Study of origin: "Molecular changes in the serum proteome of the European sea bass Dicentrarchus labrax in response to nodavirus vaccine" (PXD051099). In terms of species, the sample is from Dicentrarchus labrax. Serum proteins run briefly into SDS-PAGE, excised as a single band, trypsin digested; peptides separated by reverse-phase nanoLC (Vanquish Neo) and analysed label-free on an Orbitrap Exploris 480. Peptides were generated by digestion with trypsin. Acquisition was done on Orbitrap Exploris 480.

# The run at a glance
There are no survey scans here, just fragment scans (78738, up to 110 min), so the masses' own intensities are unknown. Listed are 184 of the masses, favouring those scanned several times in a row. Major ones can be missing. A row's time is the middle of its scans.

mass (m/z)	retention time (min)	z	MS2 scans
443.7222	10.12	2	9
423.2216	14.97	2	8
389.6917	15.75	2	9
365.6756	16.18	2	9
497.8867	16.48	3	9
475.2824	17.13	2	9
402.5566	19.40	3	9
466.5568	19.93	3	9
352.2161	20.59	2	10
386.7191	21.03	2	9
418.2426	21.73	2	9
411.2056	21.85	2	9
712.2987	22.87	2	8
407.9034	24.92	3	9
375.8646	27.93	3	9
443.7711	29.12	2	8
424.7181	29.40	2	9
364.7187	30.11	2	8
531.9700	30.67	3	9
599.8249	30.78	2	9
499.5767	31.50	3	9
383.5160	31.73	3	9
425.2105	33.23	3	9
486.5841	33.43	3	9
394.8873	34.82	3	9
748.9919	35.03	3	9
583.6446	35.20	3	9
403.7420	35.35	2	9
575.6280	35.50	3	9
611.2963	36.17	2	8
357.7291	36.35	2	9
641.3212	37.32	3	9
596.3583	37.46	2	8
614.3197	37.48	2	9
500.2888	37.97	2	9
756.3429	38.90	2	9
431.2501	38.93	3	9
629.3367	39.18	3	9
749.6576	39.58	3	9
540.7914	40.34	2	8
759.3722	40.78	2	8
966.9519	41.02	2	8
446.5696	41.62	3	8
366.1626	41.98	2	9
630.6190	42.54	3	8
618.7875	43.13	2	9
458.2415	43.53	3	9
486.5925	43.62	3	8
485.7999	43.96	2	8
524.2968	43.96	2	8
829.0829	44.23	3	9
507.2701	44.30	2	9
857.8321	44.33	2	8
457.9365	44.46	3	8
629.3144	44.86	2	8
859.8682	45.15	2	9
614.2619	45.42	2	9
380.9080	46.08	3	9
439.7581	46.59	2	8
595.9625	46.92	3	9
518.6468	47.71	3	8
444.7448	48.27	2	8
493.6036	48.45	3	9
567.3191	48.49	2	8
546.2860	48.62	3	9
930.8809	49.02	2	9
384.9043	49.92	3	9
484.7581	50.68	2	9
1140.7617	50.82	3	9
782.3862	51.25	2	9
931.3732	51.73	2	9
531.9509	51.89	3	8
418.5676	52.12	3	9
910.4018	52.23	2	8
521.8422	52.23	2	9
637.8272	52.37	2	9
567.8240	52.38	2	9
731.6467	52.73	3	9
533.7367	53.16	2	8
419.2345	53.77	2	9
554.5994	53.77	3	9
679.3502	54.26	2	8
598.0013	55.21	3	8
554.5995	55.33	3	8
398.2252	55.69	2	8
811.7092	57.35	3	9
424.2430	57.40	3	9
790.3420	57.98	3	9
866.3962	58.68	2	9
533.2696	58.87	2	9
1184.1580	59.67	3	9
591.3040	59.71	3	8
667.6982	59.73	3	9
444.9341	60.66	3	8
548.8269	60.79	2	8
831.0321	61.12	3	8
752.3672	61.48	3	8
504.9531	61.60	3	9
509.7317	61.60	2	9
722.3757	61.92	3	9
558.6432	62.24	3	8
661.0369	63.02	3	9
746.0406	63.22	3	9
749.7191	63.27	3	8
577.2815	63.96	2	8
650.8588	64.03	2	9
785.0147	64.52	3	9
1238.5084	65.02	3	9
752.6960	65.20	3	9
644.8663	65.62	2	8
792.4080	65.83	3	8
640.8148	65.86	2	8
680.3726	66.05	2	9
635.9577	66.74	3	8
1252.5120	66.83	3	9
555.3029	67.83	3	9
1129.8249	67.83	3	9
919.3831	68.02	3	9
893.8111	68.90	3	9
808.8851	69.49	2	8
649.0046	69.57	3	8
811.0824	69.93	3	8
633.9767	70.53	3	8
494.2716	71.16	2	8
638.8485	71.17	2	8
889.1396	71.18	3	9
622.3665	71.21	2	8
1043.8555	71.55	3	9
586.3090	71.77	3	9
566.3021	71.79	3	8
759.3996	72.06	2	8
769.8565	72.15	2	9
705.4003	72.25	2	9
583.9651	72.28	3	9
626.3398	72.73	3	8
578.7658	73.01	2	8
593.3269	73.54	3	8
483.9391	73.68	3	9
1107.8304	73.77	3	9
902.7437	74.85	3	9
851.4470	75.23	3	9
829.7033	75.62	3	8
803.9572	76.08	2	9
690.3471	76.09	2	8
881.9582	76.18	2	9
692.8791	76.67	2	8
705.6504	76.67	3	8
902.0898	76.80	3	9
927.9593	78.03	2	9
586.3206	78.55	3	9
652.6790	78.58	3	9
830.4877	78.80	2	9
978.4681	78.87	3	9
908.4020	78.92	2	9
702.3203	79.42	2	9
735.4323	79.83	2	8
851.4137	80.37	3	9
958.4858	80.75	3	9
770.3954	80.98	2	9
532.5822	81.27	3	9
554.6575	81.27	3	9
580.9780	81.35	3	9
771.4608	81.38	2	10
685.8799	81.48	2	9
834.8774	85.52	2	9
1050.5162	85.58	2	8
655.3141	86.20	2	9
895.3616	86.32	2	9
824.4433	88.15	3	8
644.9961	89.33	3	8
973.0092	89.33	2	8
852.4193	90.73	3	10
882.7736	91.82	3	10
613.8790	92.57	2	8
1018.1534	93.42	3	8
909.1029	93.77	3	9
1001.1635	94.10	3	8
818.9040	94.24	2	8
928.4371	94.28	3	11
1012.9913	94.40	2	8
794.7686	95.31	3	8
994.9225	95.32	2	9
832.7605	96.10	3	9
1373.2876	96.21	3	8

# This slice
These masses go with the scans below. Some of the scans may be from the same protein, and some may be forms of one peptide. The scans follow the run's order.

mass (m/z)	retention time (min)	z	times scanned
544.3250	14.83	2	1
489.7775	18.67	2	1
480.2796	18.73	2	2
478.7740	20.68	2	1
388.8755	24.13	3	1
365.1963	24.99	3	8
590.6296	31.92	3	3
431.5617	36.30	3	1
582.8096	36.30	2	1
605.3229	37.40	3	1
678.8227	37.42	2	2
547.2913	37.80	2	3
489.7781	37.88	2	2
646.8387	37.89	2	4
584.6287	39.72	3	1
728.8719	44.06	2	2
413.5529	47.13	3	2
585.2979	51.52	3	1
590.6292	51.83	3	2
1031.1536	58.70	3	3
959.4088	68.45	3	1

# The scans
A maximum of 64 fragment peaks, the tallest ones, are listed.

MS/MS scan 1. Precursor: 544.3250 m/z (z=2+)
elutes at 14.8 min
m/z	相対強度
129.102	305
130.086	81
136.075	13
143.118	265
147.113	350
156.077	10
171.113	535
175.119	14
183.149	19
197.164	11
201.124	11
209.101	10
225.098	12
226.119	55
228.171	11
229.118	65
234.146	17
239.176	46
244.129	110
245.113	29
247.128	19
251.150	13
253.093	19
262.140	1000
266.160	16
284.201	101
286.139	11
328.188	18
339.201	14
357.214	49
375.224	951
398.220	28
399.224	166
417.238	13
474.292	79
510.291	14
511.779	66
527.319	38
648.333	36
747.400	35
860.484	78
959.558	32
Possible sequences:
1) KVLVSQQASK | 90%
From: Ig-like domain-containing protein (A0A8C4DTG4)
Labelled peaks: 147.113 y1 | 234.146 y2 | 648.333 y6 | 747.400 y7 | 860.484 y8 | 959.558 y9 | 228.171 b2 | 129.102 y1-H2O | 130.086 y1-NH3

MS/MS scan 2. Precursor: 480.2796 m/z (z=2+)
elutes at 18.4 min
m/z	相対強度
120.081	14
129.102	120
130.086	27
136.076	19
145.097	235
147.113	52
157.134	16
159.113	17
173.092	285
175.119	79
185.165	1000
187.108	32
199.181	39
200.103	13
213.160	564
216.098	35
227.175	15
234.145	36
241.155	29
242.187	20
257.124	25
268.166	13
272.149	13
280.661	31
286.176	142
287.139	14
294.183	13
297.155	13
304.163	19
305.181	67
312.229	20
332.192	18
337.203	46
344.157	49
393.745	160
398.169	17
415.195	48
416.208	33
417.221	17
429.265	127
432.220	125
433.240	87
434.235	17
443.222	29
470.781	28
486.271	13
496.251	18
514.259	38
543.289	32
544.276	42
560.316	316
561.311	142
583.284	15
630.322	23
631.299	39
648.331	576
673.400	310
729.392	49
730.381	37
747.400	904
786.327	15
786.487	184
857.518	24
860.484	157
Relative to scan 1, the neutral mass is about 128.09 Da lighter. The peaks in common include scan 1's y1, y2, y6, y7 and y8.
Possible sequences:
1) VLVSQQASK | 99%
From: Ig-like domain-containing protein (A0A8C4DTG4)
Labelled peaks: 147.113 y1 | 234.145 y2 | 305.181 y3 | 433.240 y4 | 648.331 y6 | 747.400 y7 | 860.484 y8 | 213.160 b2 | 312.229 b3 | 129.102 y1-H2O | 130.086 y1-NH3 | 543.289 y5-H2O | 544.276 y5-NH3 | 272.149 y5-H2O 2+ | 630.322 y6-H2O | 631.299 y6-NH3 | 729.392 y7-H2O | 185.165 a2 | 159.113 internal-VS-CO | 187.108 internal-VS | 200.103 internal-QA | 216.098 internal-SQ | 257.124 internal-QQ | 344.157 internal-SQQ | 415.195 internal-SQQA | 443.222 internal-VSQQ
Probably co-isolated: TALLKQER, 2+, precursor 479.79. Ions: 173.092 b2 | 175.119 y1 | 286.176 b3 | 304.163 y2 | 432.220 y3 | 560.316 y4 | 673.400 y5 | 786.487 y6 | 857.518 y7

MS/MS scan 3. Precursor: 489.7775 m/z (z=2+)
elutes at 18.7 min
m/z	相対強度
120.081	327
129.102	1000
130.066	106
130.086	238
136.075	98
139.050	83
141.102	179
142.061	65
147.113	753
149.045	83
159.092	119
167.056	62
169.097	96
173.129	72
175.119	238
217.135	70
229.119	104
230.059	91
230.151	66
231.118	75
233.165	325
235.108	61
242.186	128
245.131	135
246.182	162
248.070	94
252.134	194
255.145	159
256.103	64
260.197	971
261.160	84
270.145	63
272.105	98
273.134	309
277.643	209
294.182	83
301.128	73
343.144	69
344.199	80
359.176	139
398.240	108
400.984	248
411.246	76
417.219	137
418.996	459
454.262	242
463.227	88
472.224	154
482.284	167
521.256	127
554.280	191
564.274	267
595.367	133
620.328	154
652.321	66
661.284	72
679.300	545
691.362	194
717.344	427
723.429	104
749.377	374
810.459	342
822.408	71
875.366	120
Possible sequences:
1) APSQLAHVR | 90%
From: Apolipoprotein A-I (LOC127362115, A0A8P4GDQ8)
Labelled peaks: 175.119 y1 | 411.246 y3 | 482.284 y4 | 595.367 y5 | 723.429 y6 | 810.459 y7 | 454.262 y8 2+ | 169.097 b2 | 141.102 a2

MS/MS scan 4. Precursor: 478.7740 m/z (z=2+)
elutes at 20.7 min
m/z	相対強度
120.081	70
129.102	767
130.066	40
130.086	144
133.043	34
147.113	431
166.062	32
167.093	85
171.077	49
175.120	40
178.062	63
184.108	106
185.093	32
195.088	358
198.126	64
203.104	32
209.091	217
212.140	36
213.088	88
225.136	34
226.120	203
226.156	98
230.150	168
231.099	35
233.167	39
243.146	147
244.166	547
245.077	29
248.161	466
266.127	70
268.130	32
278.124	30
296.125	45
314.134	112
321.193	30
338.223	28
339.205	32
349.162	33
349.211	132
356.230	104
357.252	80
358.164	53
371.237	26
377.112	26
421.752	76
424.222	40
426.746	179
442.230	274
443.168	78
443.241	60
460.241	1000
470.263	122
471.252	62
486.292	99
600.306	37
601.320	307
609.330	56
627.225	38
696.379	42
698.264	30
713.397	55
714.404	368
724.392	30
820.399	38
Possible sequences:
1) KVQEDIPK | 90%
From: Interleukin-1 receptor-associated kinase 3 (irak3, A0A8P4KMS2)
Labelled peaks: 147.113 y1 | 244.166 y2 | 357.252 y3 | 601.320 y5 | 356.230 b3 | 600.306 b5 | 129.102 y1-H2O | 130.086 y1-NH3 | 226.156 y2-H2O | 338.223 b3-H2O | 339.205 b3-NH3 | 470.263 precursor-NH3 2+ | 358.164 internal-EDI

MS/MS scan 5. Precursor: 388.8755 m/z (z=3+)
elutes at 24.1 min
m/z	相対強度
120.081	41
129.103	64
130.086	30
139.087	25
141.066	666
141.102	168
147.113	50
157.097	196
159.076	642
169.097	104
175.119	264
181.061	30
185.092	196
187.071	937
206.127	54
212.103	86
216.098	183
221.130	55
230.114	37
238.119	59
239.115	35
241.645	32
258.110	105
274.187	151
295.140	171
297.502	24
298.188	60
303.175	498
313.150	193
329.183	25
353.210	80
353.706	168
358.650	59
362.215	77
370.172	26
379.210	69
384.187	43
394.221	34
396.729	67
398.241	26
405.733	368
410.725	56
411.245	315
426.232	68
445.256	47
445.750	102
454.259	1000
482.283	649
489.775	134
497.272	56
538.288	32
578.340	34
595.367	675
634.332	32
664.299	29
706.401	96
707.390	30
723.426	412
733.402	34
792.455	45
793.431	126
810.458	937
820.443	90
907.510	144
Relative to scan 3, the neutral mass is about 186.06 Da heavier. The peaks in common include that scan's y1, y3, y4, y5, y6, y7 and y8 2+.
Possible sequences:
1) ADAPSQLAHVR | 99%
From: Apolipoprotein A-I (LOC127362115, A0A8P4GDQ8)
Labelled peaks: 175.119 y1 | 274.187 y2 | 411.245 y3 | 206.127 y3 2+ | 482.283 y4 | 241.645 y4 2+ | 595.367 y5 | 298.188 y5 2+ | 723.426 y6 | 362.215 y6 2+ | 810.458 y7 | 405.733 y7 2+ | 907.510 y8 | 454.259 y8 2+ | 303.175 y8 3+ | 489.775 y9 2+ | 187.071 b2 | 258.110 b3 | 394.221 y3-NH3 | 578.340 y5-NH3 | 706.401 y6-NH3 | 353.706 y6-NH3 2+ | 792.455 y7-H2O | 793.431 y7-NH3 | 396.729 y7-H2O 2+ | 445.256 y8-H2O 2+ | 445.750 y8-NH3 2+ | 538.288 y10-H2O 2+ | 159.076 a2 | 230.114 a3 | 141.102 internal-AP-CO | 157.097 internal-PS-CO | 169.097 internal-AP | 185.092 internal-PS | 216.098 internal-SQ | 295.140 internal-PSQ-H2O | 313.150 internal-PSQ | 329.183 internal-SQL | 384.187 internal-APSQ | 426.232 internal-PSQL | 497.272 internal-PSQLA | 634.332 internal-PSQLAH

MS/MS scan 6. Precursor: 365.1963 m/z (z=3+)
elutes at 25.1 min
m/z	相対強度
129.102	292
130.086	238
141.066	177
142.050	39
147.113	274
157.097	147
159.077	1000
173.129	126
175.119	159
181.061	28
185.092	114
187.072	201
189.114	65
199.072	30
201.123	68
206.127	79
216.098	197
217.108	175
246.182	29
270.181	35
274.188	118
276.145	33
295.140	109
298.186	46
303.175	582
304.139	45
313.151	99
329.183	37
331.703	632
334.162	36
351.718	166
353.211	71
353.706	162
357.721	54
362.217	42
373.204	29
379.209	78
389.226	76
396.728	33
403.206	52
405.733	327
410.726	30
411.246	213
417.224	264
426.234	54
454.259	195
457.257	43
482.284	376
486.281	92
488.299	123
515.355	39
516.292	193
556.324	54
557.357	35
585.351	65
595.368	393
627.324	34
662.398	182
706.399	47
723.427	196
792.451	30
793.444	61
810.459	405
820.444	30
Compared with scan 5, this peptide measures about 71.04 Da lighter. Shared peaks include that scan's y5, y5 2+, y6, y6 2+, y7, y7 2+, y8 2+ and y8 3+. Moved by the same mass: that scan's b3 to 187.072 (b2 here).
Possible sequences:
1) DAPSQLAHVR | 99%
From: Apolipoprotein A-I (LOC127362115, A0A8P4GDQ8)
Labelled peaks: 175.119 y1 | 274.188 y2 | 411.246 y3 | 206.127 y3 2+ | 482.284 y4 | 595.368 y5 | 298.186 y5 2+ | 723.427 y6 | 362.217 y6 2+ | 810.459 y7 | 405.733 y7 2+ | 454.259 y8 2+ | 303.175 y8 3+ | 187.072 b2 | 706.399 y6-NH3 | 353.706 y6-NH3 2+ | 792.451 y7-H2O | 396.728 y7-H2O 2+ | 159.077 a2 | 157.097 internal-PS-CO | 185.092 internal-PS | 216.098 internal-SQ | 295.140 internal-PSQ-H2O | 313.151 internal-PSQ | 329.183 internal-SQL | 426.234 internal-PSQL

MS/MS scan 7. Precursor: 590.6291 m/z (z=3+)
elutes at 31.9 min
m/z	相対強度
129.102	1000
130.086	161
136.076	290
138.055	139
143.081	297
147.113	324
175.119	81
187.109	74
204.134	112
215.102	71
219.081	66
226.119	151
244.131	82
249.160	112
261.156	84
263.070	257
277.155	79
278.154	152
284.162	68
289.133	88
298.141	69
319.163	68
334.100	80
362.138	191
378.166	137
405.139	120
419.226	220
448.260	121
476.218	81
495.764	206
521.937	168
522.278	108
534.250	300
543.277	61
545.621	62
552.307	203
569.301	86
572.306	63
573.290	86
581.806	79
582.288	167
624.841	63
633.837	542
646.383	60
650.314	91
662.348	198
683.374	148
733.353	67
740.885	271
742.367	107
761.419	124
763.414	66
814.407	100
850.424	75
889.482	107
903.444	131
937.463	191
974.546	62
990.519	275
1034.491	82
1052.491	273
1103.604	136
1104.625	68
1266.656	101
Possible sequences:
1) AAM(+15.99)DVYLTQVKDSANK | 99%
From: Apolipoprotein A-I (LOC127362115, A0A8P4GDQ8)
Labelled peaks: 147.113 y1 | 261.156 y2 | 419.226 y4 | 534.250 y5 | 662.348 y6 | 761.419 y7 | 889.482 y8 | 990.519 y9 | 495.764 y9 2+ | 1103.604 y10 | 552.307 y10 2+ | 1266.656 y11 | 633.837 y11 2+ | 683.374 y12 2+ | 740.885 y13 2+ | 814.407 y14 2+ | 143.081 b2 | 405.139 b4 | 129.102 y1-H2O | 130.086 y1-NH3 | 244.131 y2-NH3 | 624.841 y11-H2O 2+ | 226.119 b3-CH4SO | 187.109 internal-DV-CO | 215.102 internal-DV | 219.081 internal-AM(+15.99) | 249.160 internal-YL-CO | 263.070 internal-M(+15.99)D | 277.155 internal-YL | 362.138 internal-M(+15.99)DV | 378.166 internal-DVY | 136.076 immonium Y

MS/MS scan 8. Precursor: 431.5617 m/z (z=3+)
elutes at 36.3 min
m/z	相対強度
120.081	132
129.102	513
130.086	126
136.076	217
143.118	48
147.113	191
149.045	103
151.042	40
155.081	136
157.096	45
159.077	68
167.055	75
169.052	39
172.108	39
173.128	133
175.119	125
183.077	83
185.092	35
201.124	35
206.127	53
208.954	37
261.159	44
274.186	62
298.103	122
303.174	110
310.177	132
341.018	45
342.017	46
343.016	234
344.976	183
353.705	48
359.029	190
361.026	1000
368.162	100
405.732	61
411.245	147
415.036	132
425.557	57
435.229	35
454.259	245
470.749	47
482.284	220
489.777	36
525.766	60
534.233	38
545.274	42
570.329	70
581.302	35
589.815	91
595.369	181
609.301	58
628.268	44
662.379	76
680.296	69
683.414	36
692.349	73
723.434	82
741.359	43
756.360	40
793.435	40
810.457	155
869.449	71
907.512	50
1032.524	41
Against scan 5, this peptide measures about 128.06 Da heavier. The peaks in common include scan 5's y4, y5, y6, y7, y7 2+, y8, y8 2+ and y9 2+.
Possible sequences:
1) QADAPSQLAHVR | 99%
From: Apolipoprotein A-I (LOC127362115, A0A8P4GDQ8)
Labelled peaks: 175.119 y1 | 274.186 y2 | 411.245 y3 | 206.127 y3 2+ | 482.284 y4 | 595.369 y5 | 723.434 y6 | 810.457 y7 | 405.732 y7 2+ | 907.512 y8 | 454.259 y8 2+ | 489.777 y9 2+ | 353.705 y6-NH3 2+ | 793.435 y7-NH3 | 183.077 b2-NH3 | 298.103 b3-NH3 | 680.296 b7-H2O | 172.108 a2 | 425.557 precursor-H2O 3+

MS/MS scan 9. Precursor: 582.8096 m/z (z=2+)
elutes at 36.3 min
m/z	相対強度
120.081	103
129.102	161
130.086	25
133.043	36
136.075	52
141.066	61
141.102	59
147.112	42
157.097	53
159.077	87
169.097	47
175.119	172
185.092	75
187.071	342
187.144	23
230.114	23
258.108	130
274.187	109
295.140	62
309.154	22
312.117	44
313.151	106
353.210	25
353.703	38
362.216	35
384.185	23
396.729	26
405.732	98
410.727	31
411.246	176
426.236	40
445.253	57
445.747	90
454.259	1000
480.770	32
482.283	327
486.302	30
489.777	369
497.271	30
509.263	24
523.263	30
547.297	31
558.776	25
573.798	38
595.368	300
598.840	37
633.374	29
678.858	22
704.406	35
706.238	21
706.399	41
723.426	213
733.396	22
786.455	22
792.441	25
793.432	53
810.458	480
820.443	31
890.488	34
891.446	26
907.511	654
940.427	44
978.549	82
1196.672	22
Same neutral mass as scan 5, at another charge, but 12 min later. Shared peaks include scan 5's y5, y6, y6 2+, y7, y7 2+, y8, y8 2+ and y9 2+.
Possible sequences:
1) ADAPSQLAHVR | 99%
From: Apolipoprotein A-I (LOC127362115, A0A8P4GDQ8)
Labelled peaks: 175.119 y1 | 274.187 y2 | 411.246 y3 | 482.283 y4 | 595.368 y5 | 723.426 y6 | 362.216 y6 2+ | 810.458 y7 | 405.732 y7 2+ | 907.511 y8 | 454.259 y8 2+ | 978.549 y9 | 489.777 y9 2+ | 187.071 b2 | 258.108 b3 | 706.399 y6-NH3 | 353.703 y6-NH3 2+ | 792.441 y7-H2O | 793.432 y7-NH3 | 396.729 y7-H2O 2+ | 890.488 y8-NH3 | 445.253 y8-H2O 2+ | 445.747 y8-NH3 2+ | 480.770 y9-H2O 2+ | 159.077 a2 | 230.114 a3 | 141.102 internal-AP-CO | 157.097 internal-PS-CO | 169.097 internal-AP | 185.092 internal-PS | 295.140 internal-PSQ-H2O | 313.151 internal-PSQ | 384.185 internal-APSQ | 426.236 internal-PSQL | 497.271 internal-PSQLA

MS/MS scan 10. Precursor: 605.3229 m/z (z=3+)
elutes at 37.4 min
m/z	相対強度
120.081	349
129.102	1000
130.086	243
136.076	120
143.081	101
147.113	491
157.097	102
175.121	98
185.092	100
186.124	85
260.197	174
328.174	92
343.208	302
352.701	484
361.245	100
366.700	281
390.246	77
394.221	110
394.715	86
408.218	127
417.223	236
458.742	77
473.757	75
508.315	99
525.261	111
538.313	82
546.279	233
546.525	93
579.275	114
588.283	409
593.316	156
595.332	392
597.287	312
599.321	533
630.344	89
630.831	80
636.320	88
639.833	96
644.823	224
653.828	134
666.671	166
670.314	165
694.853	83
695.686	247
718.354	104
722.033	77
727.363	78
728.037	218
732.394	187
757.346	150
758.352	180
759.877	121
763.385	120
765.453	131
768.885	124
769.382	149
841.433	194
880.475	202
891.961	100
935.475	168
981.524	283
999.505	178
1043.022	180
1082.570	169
Possible sequences:
1) NGRPIGHTTDGSIFTLK | 99%
From: Ig-like domain-containing protein (A0A8C4DTG4)
Labelled peaks: 147.113 y1 | 260.197 y2 | 361.245 y3 | 508.315 y4 | 765.453 y7 | 880.475 y8 | 981.524 y9 | 1082.570 y10 | 328.174 b3 | 538.313 b5 | 595.332 b6 | 732.394 b7 | 366.700 b7 2+ | 417.223 b8 2+ | 525.261 b10 2+ | 597.287 b12 2+ | 653.828 b13 2+ | 727.363 b14 2+ | 129.102 y1-H2O | 130.086 y1-NH3 | 408.218 b8-H2O 2+ | 458.742 b9-H2O 2+ | 588.283 b12-H2O 2+ | 644.823 b13-H2O 2+ | 718.354 b14-H2O 2+ | 768.885 b15-H2O 2+ | 769.382 b15-NH3 2+ | 599.321 precursor-H2O 3+ | 120.081 immonium F

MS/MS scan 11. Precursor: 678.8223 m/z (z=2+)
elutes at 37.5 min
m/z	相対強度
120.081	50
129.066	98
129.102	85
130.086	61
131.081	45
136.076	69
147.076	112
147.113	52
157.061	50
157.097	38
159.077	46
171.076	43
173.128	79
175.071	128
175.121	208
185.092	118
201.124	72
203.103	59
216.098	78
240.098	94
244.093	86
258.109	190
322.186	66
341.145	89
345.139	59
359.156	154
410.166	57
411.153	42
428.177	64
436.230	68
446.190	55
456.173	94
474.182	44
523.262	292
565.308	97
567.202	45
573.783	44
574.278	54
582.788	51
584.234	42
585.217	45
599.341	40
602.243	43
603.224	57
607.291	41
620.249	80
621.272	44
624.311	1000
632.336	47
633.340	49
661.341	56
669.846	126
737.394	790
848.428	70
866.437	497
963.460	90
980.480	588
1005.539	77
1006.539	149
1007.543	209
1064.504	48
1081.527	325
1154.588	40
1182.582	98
Possible sequences:
1) SSTTNEITSNFR | 99%
From: Ig-like domain-containing protein (A0A8C4DTG4)
Labelled peaks: 175.121 y1 | 322.186 y2 | 436.230 y3 | 523.262 y4 | 624.311 y5 | 737.394 y6 | 866.437 y7 | 980.480 y8 | 1081.527 y9 | 1182.582 y10 | 175.071 b2 | 620.249 b6 | 848.428 y7-H2O | 963.460 y8-NH3 | 1064.504 y9-NH3 | 582.788 y10-H2O 2+ | 157.061 b2-H2O | 258.109 b3-H2O | 359.156 b4-H2O | 474.182 b5-NH3 | 602.243 b6-H2O | 603.224 b6-NH3 | 147.076 a2 | 185.092 internal-TT-H2O | 203.103 internal-TT | 216.098 internal-TN | 244.093 internal-NE | 345.139 internal-TNE | 446.190 internal-TTNE | 120.081 immonium F

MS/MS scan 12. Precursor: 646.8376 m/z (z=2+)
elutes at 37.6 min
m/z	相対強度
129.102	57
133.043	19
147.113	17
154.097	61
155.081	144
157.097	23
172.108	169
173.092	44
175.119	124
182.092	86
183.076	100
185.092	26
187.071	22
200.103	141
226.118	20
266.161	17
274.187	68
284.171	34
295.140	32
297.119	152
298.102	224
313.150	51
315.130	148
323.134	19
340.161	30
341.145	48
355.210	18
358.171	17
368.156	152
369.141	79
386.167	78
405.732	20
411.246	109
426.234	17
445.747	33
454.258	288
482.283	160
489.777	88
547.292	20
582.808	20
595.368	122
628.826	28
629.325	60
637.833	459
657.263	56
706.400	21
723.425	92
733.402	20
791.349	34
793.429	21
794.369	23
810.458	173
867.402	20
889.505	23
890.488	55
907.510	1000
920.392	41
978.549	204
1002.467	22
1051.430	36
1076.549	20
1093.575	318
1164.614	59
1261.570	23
The same neutral mass as scan 8, in a different charge state. Shared peaks include that scan's y4, y5, y6, y7, y7 2+, y8, y8 2+ and y9 2+.
Possible sequences:
1) QADAPSQLAHVR | 99%
From: Apolipoprotein A-I (LOC127362115, A0A8P4GDQ8)
Labelled peaks: 175.119 y1 | 274.187 y2 | 411.246 y3 | 482.283 y4 | 595.368 y5 | 723.425 y6 | 810.458 y7 | 405.732 y7 2+ | 907.510 y8 | 454.258 y8 2+ | 978.549 y9 | 489.777 y9 2+ | 1093.575 y10 | 547.292 y10 2+ | 1164.614 y11 | 582.808 y11 2+ | 200.103 b2 | 315.130 b3 | 386.167 b4 | 706.400 y6-NH3 | 793.429 y7-NH3 | 889.505 y8-H2O | 890.488 y8-NH3 | 445.747 y8-NH3 2+ | 1076.549 y10-NH3 | 182.092 b2-H2O | 183.076 b2-NH3 | 297.119 b3-H2O | 298.102 b3-NH3 | 368.156 b4-H2O | 369.141 b4-NH3 | 794.369 b8-NH3 | 1002.467 b10-NH3 | 172.108 a2 | 358.171 a4 | 637.833 precursor-H2O 2+ | 157.097 internal-PS-CO | 185.092 internal-PS | 187.071 internal-AD | 295.140 internal-PSQ-H2O | 313.150 internal-PSQ | 426.234 internal-PSQL

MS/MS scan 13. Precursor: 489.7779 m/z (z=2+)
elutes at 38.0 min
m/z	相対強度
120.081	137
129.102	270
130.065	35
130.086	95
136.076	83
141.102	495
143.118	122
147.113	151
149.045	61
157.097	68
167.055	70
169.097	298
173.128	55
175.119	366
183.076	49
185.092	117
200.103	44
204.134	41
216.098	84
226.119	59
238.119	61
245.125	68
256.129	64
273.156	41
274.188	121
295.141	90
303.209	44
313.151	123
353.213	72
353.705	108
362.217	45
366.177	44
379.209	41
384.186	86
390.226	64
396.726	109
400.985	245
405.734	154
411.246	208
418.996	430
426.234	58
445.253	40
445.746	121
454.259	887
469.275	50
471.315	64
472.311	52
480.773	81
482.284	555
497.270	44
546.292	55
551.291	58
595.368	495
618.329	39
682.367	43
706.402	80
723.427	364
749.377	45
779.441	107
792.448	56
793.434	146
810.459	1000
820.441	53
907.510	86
The same precursor as scan 3, but 19 min later. The peaks in common include that scan's b2, y1, y3, y4, y5, y6, y7 and y8 2+.
Possible sequences:
1) APSQLAHVR | 99%
From: Apolipoprotein A-I (LOC127362115, A0A8P4GDQ8)
Labelled peaks: 175.119 y1 | 274.188 y2 | 411.246 y3 | 482.284 y4 | 595.368 y5 | 723.427 y6 | 362.217 y6 2+ | 810.459 y7 | 405.734 y7 2+ | 907.510 y8 | 454.259 y8 2+ | 169.097 b2 | 256.129 b3 | 384.186 b4 | 497.270 b5 | 706.402 y6-NH3 | 353.705 y6-NH3 2+ | 792.448 y7-H2O | 793.434 y7-NH3 | 396.726 y7-H2O 2+ | 445.253 y8-H2O 2+ | 445.746 y8-NH3 2+ | 238.119 b3-H2O | 366.177 b4-H2O | 141.102 a2 | 469.275 a5 | 480.773 precursor-H2O 2+ | 157.097 internal-PS-CO | 185.092 internal-PS | 216.098 internal-SQ | 295.141 internal-PSQ-H2O | 313.151 internal-PSQ | 426.234 internal-PSQL

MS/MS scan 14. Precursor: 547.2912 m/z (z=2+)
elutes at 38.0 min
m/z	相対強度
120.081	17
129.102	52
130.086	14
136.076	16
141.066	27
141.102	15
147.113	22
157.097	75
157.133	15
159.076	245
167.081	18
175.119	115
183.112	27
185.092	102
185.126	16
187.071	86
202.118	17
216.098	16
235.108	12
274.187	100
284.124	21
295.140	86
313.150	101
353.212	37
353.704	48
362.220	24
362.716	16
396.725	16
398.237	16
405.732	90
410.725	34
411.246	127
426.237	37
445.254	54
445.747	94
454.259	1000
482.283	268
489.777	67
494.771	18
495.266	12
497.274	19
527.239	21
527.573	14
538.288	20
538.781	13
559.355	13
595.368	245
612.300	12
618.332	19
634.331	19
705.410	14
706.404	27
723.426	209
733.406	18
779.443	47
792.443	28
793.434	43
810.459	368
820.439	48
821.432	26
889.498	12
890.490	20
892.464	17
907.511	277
The same neutral mass as scan 6, at another charge, but 13 min later. Recurring here: that scan's y3, y4, y5, y6, y6 2+, y7, y7 2+ and y8 2+.
Possible sequences:
1) DAPSQLAHVR | 99%
From: Apolipoprotein A-I (LOC127362115, A0A8P4GDQ8)
Labelled peaks: 175.119 y1 | 274.187 y2 | 411.246 y3 | 482.283 y4 | 595.368 y5 | 723.426 y6 | 362.220 y6 2+ | 810.459 y7 | 405.732 y7 2+ | 907.511 y8 | 454.259 y8 2+ | 489.777 y9 2+ | 187.071 b2 | 284.124 b3 | 612.300 b6 | 706.404 y6-NH3 | 353.704 y6-NH3 2+ | 792.443 y7-H2O | 793.434 y7-NH3 | 396.725 y7-H2O 2+ | 889.498 y8-H2O | 890.490 y8-NH3 | 445.254 y8-H2O 2+ | 445.747 y8-NH3 2+ | 159.076 a2 | 538.288 precursor-H2O 2+ | 538.781 precursor-NH3 2+ | 157.097 internal-PS-CO | 167.081 internal-PS-H2O | 185.092 internal-PS | 216.098 internal-SQ | 295.140 internal-PSQ-H2O | 313.150 internal-PSQ | 426.237 internal-PSQL | 497.274 internal-PSQLA | 634.331 internal-PSQLAH

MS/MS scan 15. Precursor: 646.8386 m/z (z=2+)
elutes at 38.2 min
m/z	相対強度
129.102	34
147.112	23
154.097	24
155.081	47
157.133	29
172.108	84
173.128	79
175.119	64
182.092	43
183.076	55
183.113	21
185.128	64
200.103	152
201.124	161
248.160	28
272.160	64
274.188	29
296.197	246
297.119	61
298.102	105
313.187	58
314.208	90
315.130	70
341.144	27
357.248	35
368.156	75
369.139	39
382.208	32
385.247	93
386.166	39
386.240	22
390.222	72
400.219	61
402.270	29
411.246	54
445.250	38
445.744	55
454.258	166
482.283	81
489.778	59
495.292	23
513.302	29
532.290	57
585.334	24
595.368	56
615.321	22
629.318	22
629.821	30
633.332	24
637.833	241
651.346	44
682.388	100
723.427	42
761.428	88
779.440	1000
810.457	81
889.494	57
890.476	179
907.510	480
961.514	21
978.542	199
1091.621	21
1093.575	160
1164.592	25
The same neutral mass as scan 8, at another charge, but 2 min later. Recurring here: that scan's y3, y4, y5, y6, y7, y8, y8 2+ and y9 2+.
Possible sequences:
1) QADAPSQLAHVR | 99%
From: Apolipoprotein A-I (LOC127362115, A0A8P4GDQ8)
Labelled peaks: 175.119 y1 | 274.188 y2 | 411.246 y3 | 482.283 y4 | 595.368 y5 | 723.427 y6 | 810.457 y7 | 907.510 y8 | 454.258 y8 2+ | 978.542 y9 | 489.778 y9 2+ | 1093.575 y10 | 200.103 b2 | 315.130 b3 | 386.166 b4 | 889.494 y8-H2O | 890.476 y8-NH3 | 445.250 y8-H2O 2+ | 445.744 y8-NH3 2+ | 961.514 y9-NH3 | 182.092 b2-H2O | 183.076 b2-NH3 | 297.119 b3-H2O | 298.102 b3-NH3 | 368.156 b4-H2O | 369.139 b4-NH3 | 172.108 a2 | 637.833 precursor-H2O 2+ | 157.133 internal-LA-CO | 185.128 internal-LA | 313.187 internal-QLA | 400.219 internal-SQLA

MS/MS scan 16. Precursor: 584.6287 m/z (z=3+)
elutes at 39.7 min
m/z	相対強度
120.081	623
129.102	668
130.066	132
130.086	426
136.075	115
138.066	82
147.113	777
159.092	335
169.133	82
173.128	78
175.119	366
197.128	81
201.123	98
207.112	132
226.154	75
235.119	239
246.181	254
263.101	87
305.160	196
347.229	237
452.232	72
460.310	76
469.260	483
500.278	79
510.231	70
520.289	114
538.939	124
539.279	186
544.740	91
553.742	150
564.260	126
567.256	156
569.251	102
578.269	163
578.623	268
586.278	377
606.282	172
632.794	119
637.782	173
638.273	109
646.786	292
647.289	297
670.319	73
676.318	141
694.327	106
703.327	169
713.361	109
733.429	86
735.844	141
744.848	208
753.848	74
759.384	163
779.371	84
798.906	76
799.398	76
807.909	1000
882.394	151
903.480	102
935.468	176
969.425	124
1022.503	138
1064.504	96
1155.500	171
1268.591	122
Possible sequences:
1) HPVDRDSPDSWITVK | 99%
From: Ig-like domain-containing protein (A0A8C4DTG4)
Labelled peaks: 147.113 y1 | 246.181 y2 | 347.229 y3 | 460.310 y4 | 733.429 y6 | 759.384 y13 2+ | 807.909 y14 2+ | 538.939 y14 3+ | 235.119 b2 | 510.231 b9 2+ | 553.742 b10 2+ | 646.786 b11 2+ | 703.327 b12 2+ | 753.848 b13 2+ | 129.102 y1-H2O | 130.086 y1-NH3 | 798.906 y14-H2O 2+ | 799.398 y14-NH3 2+ | 544.740 b10-H2O 2+ | 637.782 b11-H2O 2+ | 638.273 b11-NH3 2+ | 694.327 b12-H2O 2+ | 744.848 b13-H2O 2+ | 578.623 precursor-H2O 3+ | 169.133 internal-PV-CO | 173.128 internal-TV-CO | 197.128 internal-PV | 201.123 internal-TV | 670.319 internal-PVDRDS | 159.092 immonium W | 539.279 y14 3+ isotope | 647.289 b11 2+ isotope

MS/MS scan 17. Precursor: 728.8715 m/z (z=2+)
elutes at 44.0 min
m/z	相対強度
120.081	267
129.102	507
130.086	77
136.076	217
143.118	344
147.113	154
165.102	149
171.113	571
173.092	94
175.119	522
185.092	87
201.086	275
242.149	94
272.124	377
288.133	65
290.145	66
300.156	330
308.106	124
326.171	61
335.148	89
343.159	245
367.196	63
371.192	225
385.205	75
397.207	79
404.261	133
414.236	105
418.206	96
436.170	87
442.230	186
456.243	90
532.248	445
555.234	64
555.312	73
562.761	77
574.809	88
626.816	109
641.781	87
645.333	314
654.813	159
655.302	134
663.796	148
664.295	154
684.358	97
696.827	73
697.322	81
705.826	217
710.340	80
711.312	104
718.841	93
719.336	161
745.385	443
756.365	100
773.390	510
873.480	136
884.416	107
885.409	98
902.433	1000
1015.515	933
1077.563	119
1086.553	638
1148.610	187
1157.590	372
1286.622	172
Possible sequences:
1) VAEAALEQINQDR | 75%
2) something unlisted | 25%
Labelled peaks: 175.119 y1 | 290.145 y2 | 418.206 y3 | 532.248 y4 | 645.333 y5 | 773.390 y6 | 902.433 y7 | 1015.515 y8 | 1086.553 y9 | 1157.590 y10 | 1286.622 y11 | 171.113 b2 | 300.156 b3 | 371.192 b4 | 442.230 b5 | 555.312 b6 | 684.358 b7 | 756.365 y6-NH3 | 884.416 y7-H2O | 885.409 y7-NH3 | 143.118 a2 | 414.236 a5 | 173.092 internal-AE-CO | 201.086 internal-AE | 242.149 internal-QI | 272.124 internal-AEA | 343.159 internal-AEAA | 385.205 internal-EAAL

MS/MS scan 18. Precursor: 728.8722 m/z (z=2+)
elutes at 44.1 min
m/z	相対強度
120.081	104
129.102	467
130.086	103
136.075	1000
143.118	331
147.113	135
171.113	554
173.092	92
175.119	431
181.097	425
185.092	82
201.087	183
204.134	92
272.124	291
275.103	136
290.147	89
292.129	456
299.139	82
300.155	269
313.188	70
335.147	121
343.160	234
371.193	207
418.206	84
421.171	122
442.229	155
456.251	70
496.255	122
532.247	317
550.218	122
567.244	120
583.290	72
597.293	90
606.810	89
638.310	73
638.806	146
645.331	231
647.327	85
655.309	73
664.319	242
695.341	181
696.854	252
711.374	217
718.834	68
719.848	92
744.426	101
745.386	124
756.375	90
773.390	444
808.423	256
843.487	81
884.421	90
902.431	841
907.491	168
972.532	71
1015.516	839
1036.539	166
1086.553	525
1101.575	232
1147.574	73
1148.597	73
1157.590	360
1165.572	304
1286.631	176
Possible sequences:
1) VAEAALEQINQDR | 75%
2) something unlisted | 25%
Labelled peaks: 175.119 y1 | 290.147 y2 | 418.206 y3 | 532.247 y4 | 645.331 y5 | 773.390 y6 | 902.431 y7 | 1015.516 y8 | 1086.553 y9 | 1157.590 y10 | 1286.631 y11 | 171.113 b2 | 300.155 b3 | 371.193 b4 | 442.229 b5 | 884.421 y7-H2O | 907.491 b9-H2O | 143.118 a2 | 173.092 internal-AE-CO | 201.087 internal-AE | 272.124 internal-AEA | 343.160 internal-AEAA

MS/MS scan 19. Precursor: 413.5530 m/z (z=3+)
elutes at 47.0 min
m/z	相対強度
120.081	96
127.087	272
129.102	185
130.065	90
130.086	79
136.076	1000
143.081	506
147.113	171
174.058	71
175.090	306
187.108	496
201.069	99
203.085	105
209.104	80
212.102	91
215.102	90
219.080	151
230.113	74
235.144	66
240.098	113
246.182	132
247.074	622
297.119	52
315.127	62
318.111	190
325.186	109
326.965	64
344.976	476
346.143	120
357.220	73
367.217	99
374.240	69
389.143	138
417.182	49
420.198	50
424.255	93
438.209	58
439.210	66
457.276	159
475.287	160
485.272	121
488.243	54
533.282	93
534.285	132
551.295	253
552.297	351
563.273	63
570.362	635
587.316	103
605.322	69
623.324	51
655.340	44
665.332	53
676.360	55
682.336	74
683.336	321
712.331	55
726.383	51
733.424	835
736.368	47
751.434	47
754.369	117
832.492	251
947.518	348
Possible sequences:
1) AAMDVYLTQVK | 99%
From: Apolipoprotein A-I (LOC127362115, A0A8P4GDQ8)
Labelled peaks: 147.113 y1 | 246.182 y2 | 374.240 y3 | 475.287 y4 | 751.434 y6 | 143.081 b2 | 129.102 y1-H2O | 130.086 y1-NH3 | 457.276 y4-H2O | 570.362 y5-H2O | 733.424 y6-H2O | 367.217 y6-H2O 2+ | 832.492 y7-H2O | 947.518 y8-H2O | 175.090 internal-AM-CO | 187.108 internal-DV-CO | 203.085 internal-AM | 212.102 internal-TQ-H2O | 215.102 internal-DV | 219.080 internal-MD-CO | 230.113 internal-TQ | 247.074 internal-MD | 318.111 internal-AMD | 346.143 internal-MDV | 417.182 internal-AMDV | 136.076 immonium Y

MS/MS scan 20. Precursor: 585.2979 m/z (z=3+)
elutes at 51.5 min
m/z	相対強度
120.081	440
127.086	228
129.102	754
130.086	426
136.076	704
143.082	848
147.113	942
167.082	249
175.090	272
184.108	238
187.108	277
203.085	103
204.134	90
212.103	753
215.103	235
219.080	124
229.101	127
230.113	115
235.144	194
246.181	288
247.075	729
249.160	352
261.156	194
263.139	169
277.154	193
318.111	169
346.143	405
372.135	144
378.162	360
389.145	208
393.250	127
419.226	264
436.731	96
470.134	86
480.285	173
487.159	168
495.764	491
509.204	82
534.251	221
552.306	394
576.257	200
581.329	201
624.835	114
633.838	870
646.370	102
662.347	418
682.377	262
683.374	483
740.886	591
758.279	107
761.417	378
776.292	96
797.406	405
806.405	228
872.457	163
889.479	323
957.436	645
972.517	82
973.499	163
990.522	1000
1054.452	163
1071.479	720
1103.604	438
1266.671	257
Relative to scan 7, this peptide measures about 15.99 Da lighter. Shared peaks include scan 7's y9, y9 2+, y10, y10 2+, y11, y11 2+, y12 2+ and y13 2+. Shifted by that mass, divided by the ion's charge: scan 7's b4 to 389.145, y14 2+ to 806.405.
Possible sequences:
1) AAMDVYLTQVKDSANK | 99%
From: Apolipoprotein A-I (LOC127362115, A0A8P4GDQ8)
Labelled peaks: 147.113 y1 | 261.156 y2 | 419.226 y4 | 534.251 y5 | 662.347 y6 | 761.417 y7 | 889.479 y8 | 990.522 y9 | 495.764 y9 2+ | 1103.604 y10 | 552.306 y10 2+ | 1266.671 y11 | 633.838 y11 2+ | 683.374 y12 2+ | 740.886 y13 2+ | 806.405 y14 2+ | 143.082 b2 | 389.145 b4 | 129.102 y1-H2O | 130.086 y1-NH3 | 436.731 y8-NH3 2+ | 972.517 y9-H2O | 973.499 y9-NH3 | 624.835 y11-H2O 2+ | 797.406 y14-H2O 2+ | 175.090 internal-AM-CO | 187.108 internal-DV-CO | 203.085 internal-AM | 212.103 internal-TQ-H2O | 215.103 internal-DV | 219.080 internal-MD-CO | 230.113 internal-TQ | 235.144 internal-VY-CO | 247.075 internal-MD | 249.160 internal-YL-CO | 263.139 internal-VY | 277.154 internal-YL | 318.111 internal-AMD | 346.143 internal-MDV | 509.204 internal-MDVY | 136.076 immonium Y

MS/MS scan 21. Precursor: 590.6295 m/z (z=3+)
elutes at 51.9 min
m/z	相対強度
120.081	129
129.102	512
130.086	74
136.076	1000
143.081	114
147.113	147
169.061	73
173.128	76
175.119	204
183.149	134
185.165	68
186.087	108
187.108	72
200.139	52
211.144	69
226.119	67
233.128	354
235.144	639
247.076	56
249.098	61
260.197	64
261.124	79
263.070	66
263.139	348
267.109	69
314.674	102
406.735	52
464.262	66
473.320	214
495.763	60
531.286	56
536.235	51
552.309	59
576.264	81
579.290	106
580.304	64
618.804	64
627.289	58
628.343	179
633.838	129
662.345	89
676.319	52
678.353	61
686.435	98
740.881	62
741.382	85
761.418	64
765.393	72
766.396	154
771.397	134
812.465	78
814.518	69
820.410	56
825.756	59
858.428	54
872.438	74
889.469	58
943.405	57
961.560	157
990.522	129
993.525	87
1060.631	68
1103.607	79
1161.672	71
Same precursor as scan 7, but 20 min later. The peaks in common include scan 7's y7, y8, y9, y9 2+, y10, y10 2+, y11 2+ and y13 2+.
Possible sequences:
1) AAM(+15.99)DVYLTQVKDSANK | 99%
From: Apolipoprotein A-I (LOC127362115, A0A8P4GDQ8)
Labelled peaks: 147.113 y1 | 662.345 y6 | 761.418 y7 | 889.469 y8 | 990.522 y9 | 495.763 y9 2+ | 1103.607 y10 | 552.309 y10 2+ | 633.838 y11 2+ | 740.881 y13 2+ | 143.081 b2 | 676.319 b12 2+ | 129.102 y1-H2O | 130.086 y1-NH3 | 872.438 y8-NH3 | 226.119 b3-CH4SO | 136.076 immonium Y | 741.382 y13 2+ isotope

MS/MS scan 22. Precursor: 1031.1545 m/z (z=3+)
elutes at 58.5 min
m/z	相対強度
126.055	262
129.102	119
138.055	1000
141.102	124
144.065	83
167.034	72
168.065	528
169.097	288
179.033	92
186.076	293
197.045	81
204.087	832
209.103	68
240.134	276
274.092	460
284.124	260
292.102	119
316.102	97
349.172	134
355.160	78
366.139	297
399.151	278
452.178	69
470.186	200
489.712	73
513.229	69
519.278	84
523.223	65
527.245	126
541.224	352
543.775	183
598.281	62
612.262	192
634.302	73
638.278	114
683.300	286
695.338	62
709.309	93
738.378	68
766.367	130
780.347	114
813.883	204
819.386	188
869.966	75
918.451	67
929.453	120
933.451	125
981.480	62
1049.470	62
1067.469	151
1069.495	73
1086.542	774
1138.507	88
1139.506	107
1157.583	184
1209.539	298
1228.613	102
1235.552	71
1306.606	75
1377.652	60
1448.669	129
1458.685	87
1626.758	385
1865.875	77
Possible sequences:
1) AAM(+15.99)DVYLTQVKDSAN(+0.98)KALDQLDDTEYR via the M+1 peak | 25%
2) PPFHNQIQSTQSQRTPSSNGYTSQPM(+15.99)R via the M+1 peak | 10%
3) AAM(+15.99)DVYLTQVKDSANKALDQ(+0.98)LDDTEYR via the M+1 peak | 5%
4) something unlisted | 60%
From: Apolipoprotein A-I (LOC127362115, A0A8P4GDQ8), if the peptide is right
Labelled peaks (top candidate): 683.300 y5 | 634.302 y10 2+ | 780.347 b7 | 1458.685 b26 2+

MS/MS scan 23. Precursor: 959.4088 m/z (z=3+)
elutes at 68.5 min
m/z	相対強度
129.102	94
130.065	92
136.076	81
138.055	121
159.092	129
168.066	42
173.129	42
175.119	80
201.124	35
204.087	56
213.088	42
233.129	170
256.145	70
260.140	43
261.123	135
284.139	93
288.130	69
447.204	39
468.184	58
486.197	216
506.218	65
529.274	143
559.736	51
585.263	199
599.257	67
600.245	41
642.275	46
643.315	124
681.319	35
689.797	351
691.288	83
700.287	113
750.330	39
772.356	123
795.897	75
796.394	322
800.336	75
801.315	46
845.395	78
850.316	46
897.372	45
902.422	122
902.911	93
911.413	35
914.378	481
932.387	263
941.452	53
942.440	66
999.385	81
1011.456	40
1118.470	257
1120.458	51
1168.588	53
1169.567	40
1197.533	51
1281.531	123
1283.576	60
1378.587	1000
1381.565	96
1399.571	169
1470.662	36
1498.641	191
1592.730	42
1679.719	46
Possible sequences:
1) LSC(+57.02)SGHSANPWSDVPYWC(+57.02)ENPAGER | 99%
From: Ig-like domain-containing protein (A0A8C4DTG4)
Labelled peaks: 175.119 y1 | 529.274 y5 | 643.315 y6 | 772.356 y7 | 932.387 y8 | 1118.470 y9 | 559.736 y9 2+ | 1281.531 y10 | 1378.587 y11 | 689.797 y11 2+ | 1679.719 y14 | 201.124 b2 | 642.275 b6 | 800.336 b8 | 914.378 b9 | 506.218 b10 2+ | 599.257 b11 2+ | 1399.571 b13 | 700.287 b13 2+ | 1498.641 b14 | 1381.565 b13-H2O | 691.288 b13-H2O 2+ | 173.129 a2 | 233.129 internal-PY-CO | 256.145 internal-PW-CO | 261.123 internal-PY | 284.139 internal-PW | 447.204 internal-PYW | 486.197 internal-PWSD | 585.263 internal-PWSDV | 850.316 internal-PYWC(+57.02)EN | 136.076 immonium Y | 159.092 immonium W

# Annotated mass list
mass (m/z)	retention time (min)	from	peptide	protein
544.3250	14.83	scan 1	KVLVSQQASK	Ig-like domain-containing protein (A0A8C4DTG4)
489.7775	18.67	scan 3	APSQLAHVR	Apolipoprotein A-I (A0A8P4GDQ8)
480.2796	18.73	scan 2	VLVSQQASK	Ig-like domain-containing protein (A0A8C4DTG4)
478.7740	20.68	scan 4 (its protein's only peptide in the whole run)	KVQEDIPK	irak3 (rests on one peptide)
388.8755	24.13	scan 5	ADAPSQLAHVR	Apolipoprotein A-I (A0A8P4GDQ8)
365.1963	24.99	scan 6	DAPSQLAHVR	Apolipoprotein A-I (A0A8P4GDQ8)
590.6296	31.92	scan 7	AAM(+15.99)DVYLTQVKDSANK	Apolipoprotein A-I (A0A8P4GDQ8)
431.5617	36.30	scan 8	QADAPSQLAHVR	Apolipoprotein A-I (A0A8P4GDQ8)
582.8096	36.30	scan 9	ADAPSQLAHVR	Apolipoprotein A-I (A0A8P4GDQ8)
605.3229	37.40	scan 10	NGRPIGHTTDGSIFTLK	Ig-like domain-containing protein (A0A8C4DTG4)
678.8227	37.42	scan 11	SSTTNEITSNFR	Ig-like domain-containing protein (A0A8C4DTG4)
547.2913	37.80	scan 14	DAPSQLAHVR	Apolipoprotein A-I (A0A8P4GDQ8)
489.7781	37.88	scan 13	APSQLAHVR	Apolipoprotein A-I (A0A8P4GDQ8)
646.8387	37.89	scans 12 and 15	QADAPSQLAHVR	Apolipoprotein A-I (A0A8P4GDQ8)
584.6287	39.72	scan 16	HPVDRDSPDSWITVK	Ig-like domain-containing protein (A0A8C4DTG4)
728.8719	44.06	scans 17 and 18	VAEAALEQINQDR (uncertain)	-
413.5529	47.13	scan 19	AAMDVYLTQVK	Apolipoprotein A-I (A0A8P4GDQ8)
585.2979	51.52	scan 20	AAMDVYLTQVKDSANK	Apolipoprotein A-I (A0A8P4GDQ8)
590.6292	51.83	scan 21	AAM(+15.99)DVYLTQVKDSANK	Apolipoprotein A-I (A0A8P4GDQ8)
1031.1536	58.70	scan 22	AAM(+15.99)DVYLTQVKDSAN(+0.98)KALDQLDDTEYR via the M+1 peak (only a guess)	Apolipoprotein A-I (A0A8P4GDQ8), if the peptide is right
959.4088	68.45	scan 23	LSC(+57.02)SGHSANPWSDVPYWC(+57.02)ENPAGER	Ig-like domain-containing protein (A0A8C4DTG4)

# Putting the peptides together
- Scans 1, 2, 10, 11, 16 and 23: 6 peptides of Ig-like domain-containing protein (A0A8C4DTG4). These scans cover residues 136-145, 247-271, 307-318, 324-340 and 354-368 of its 384 residues.
- Scans 3, 5, 6, 7, 8, 9, 12, 13, 14, 15, 19, 20 and 21: 6 peptides of Apolipoprotein A-I (LOC127362115, A0A8P4GDQ8). These scans cover residues 22-49 of its 263 residues. Scan 22 may belong here too.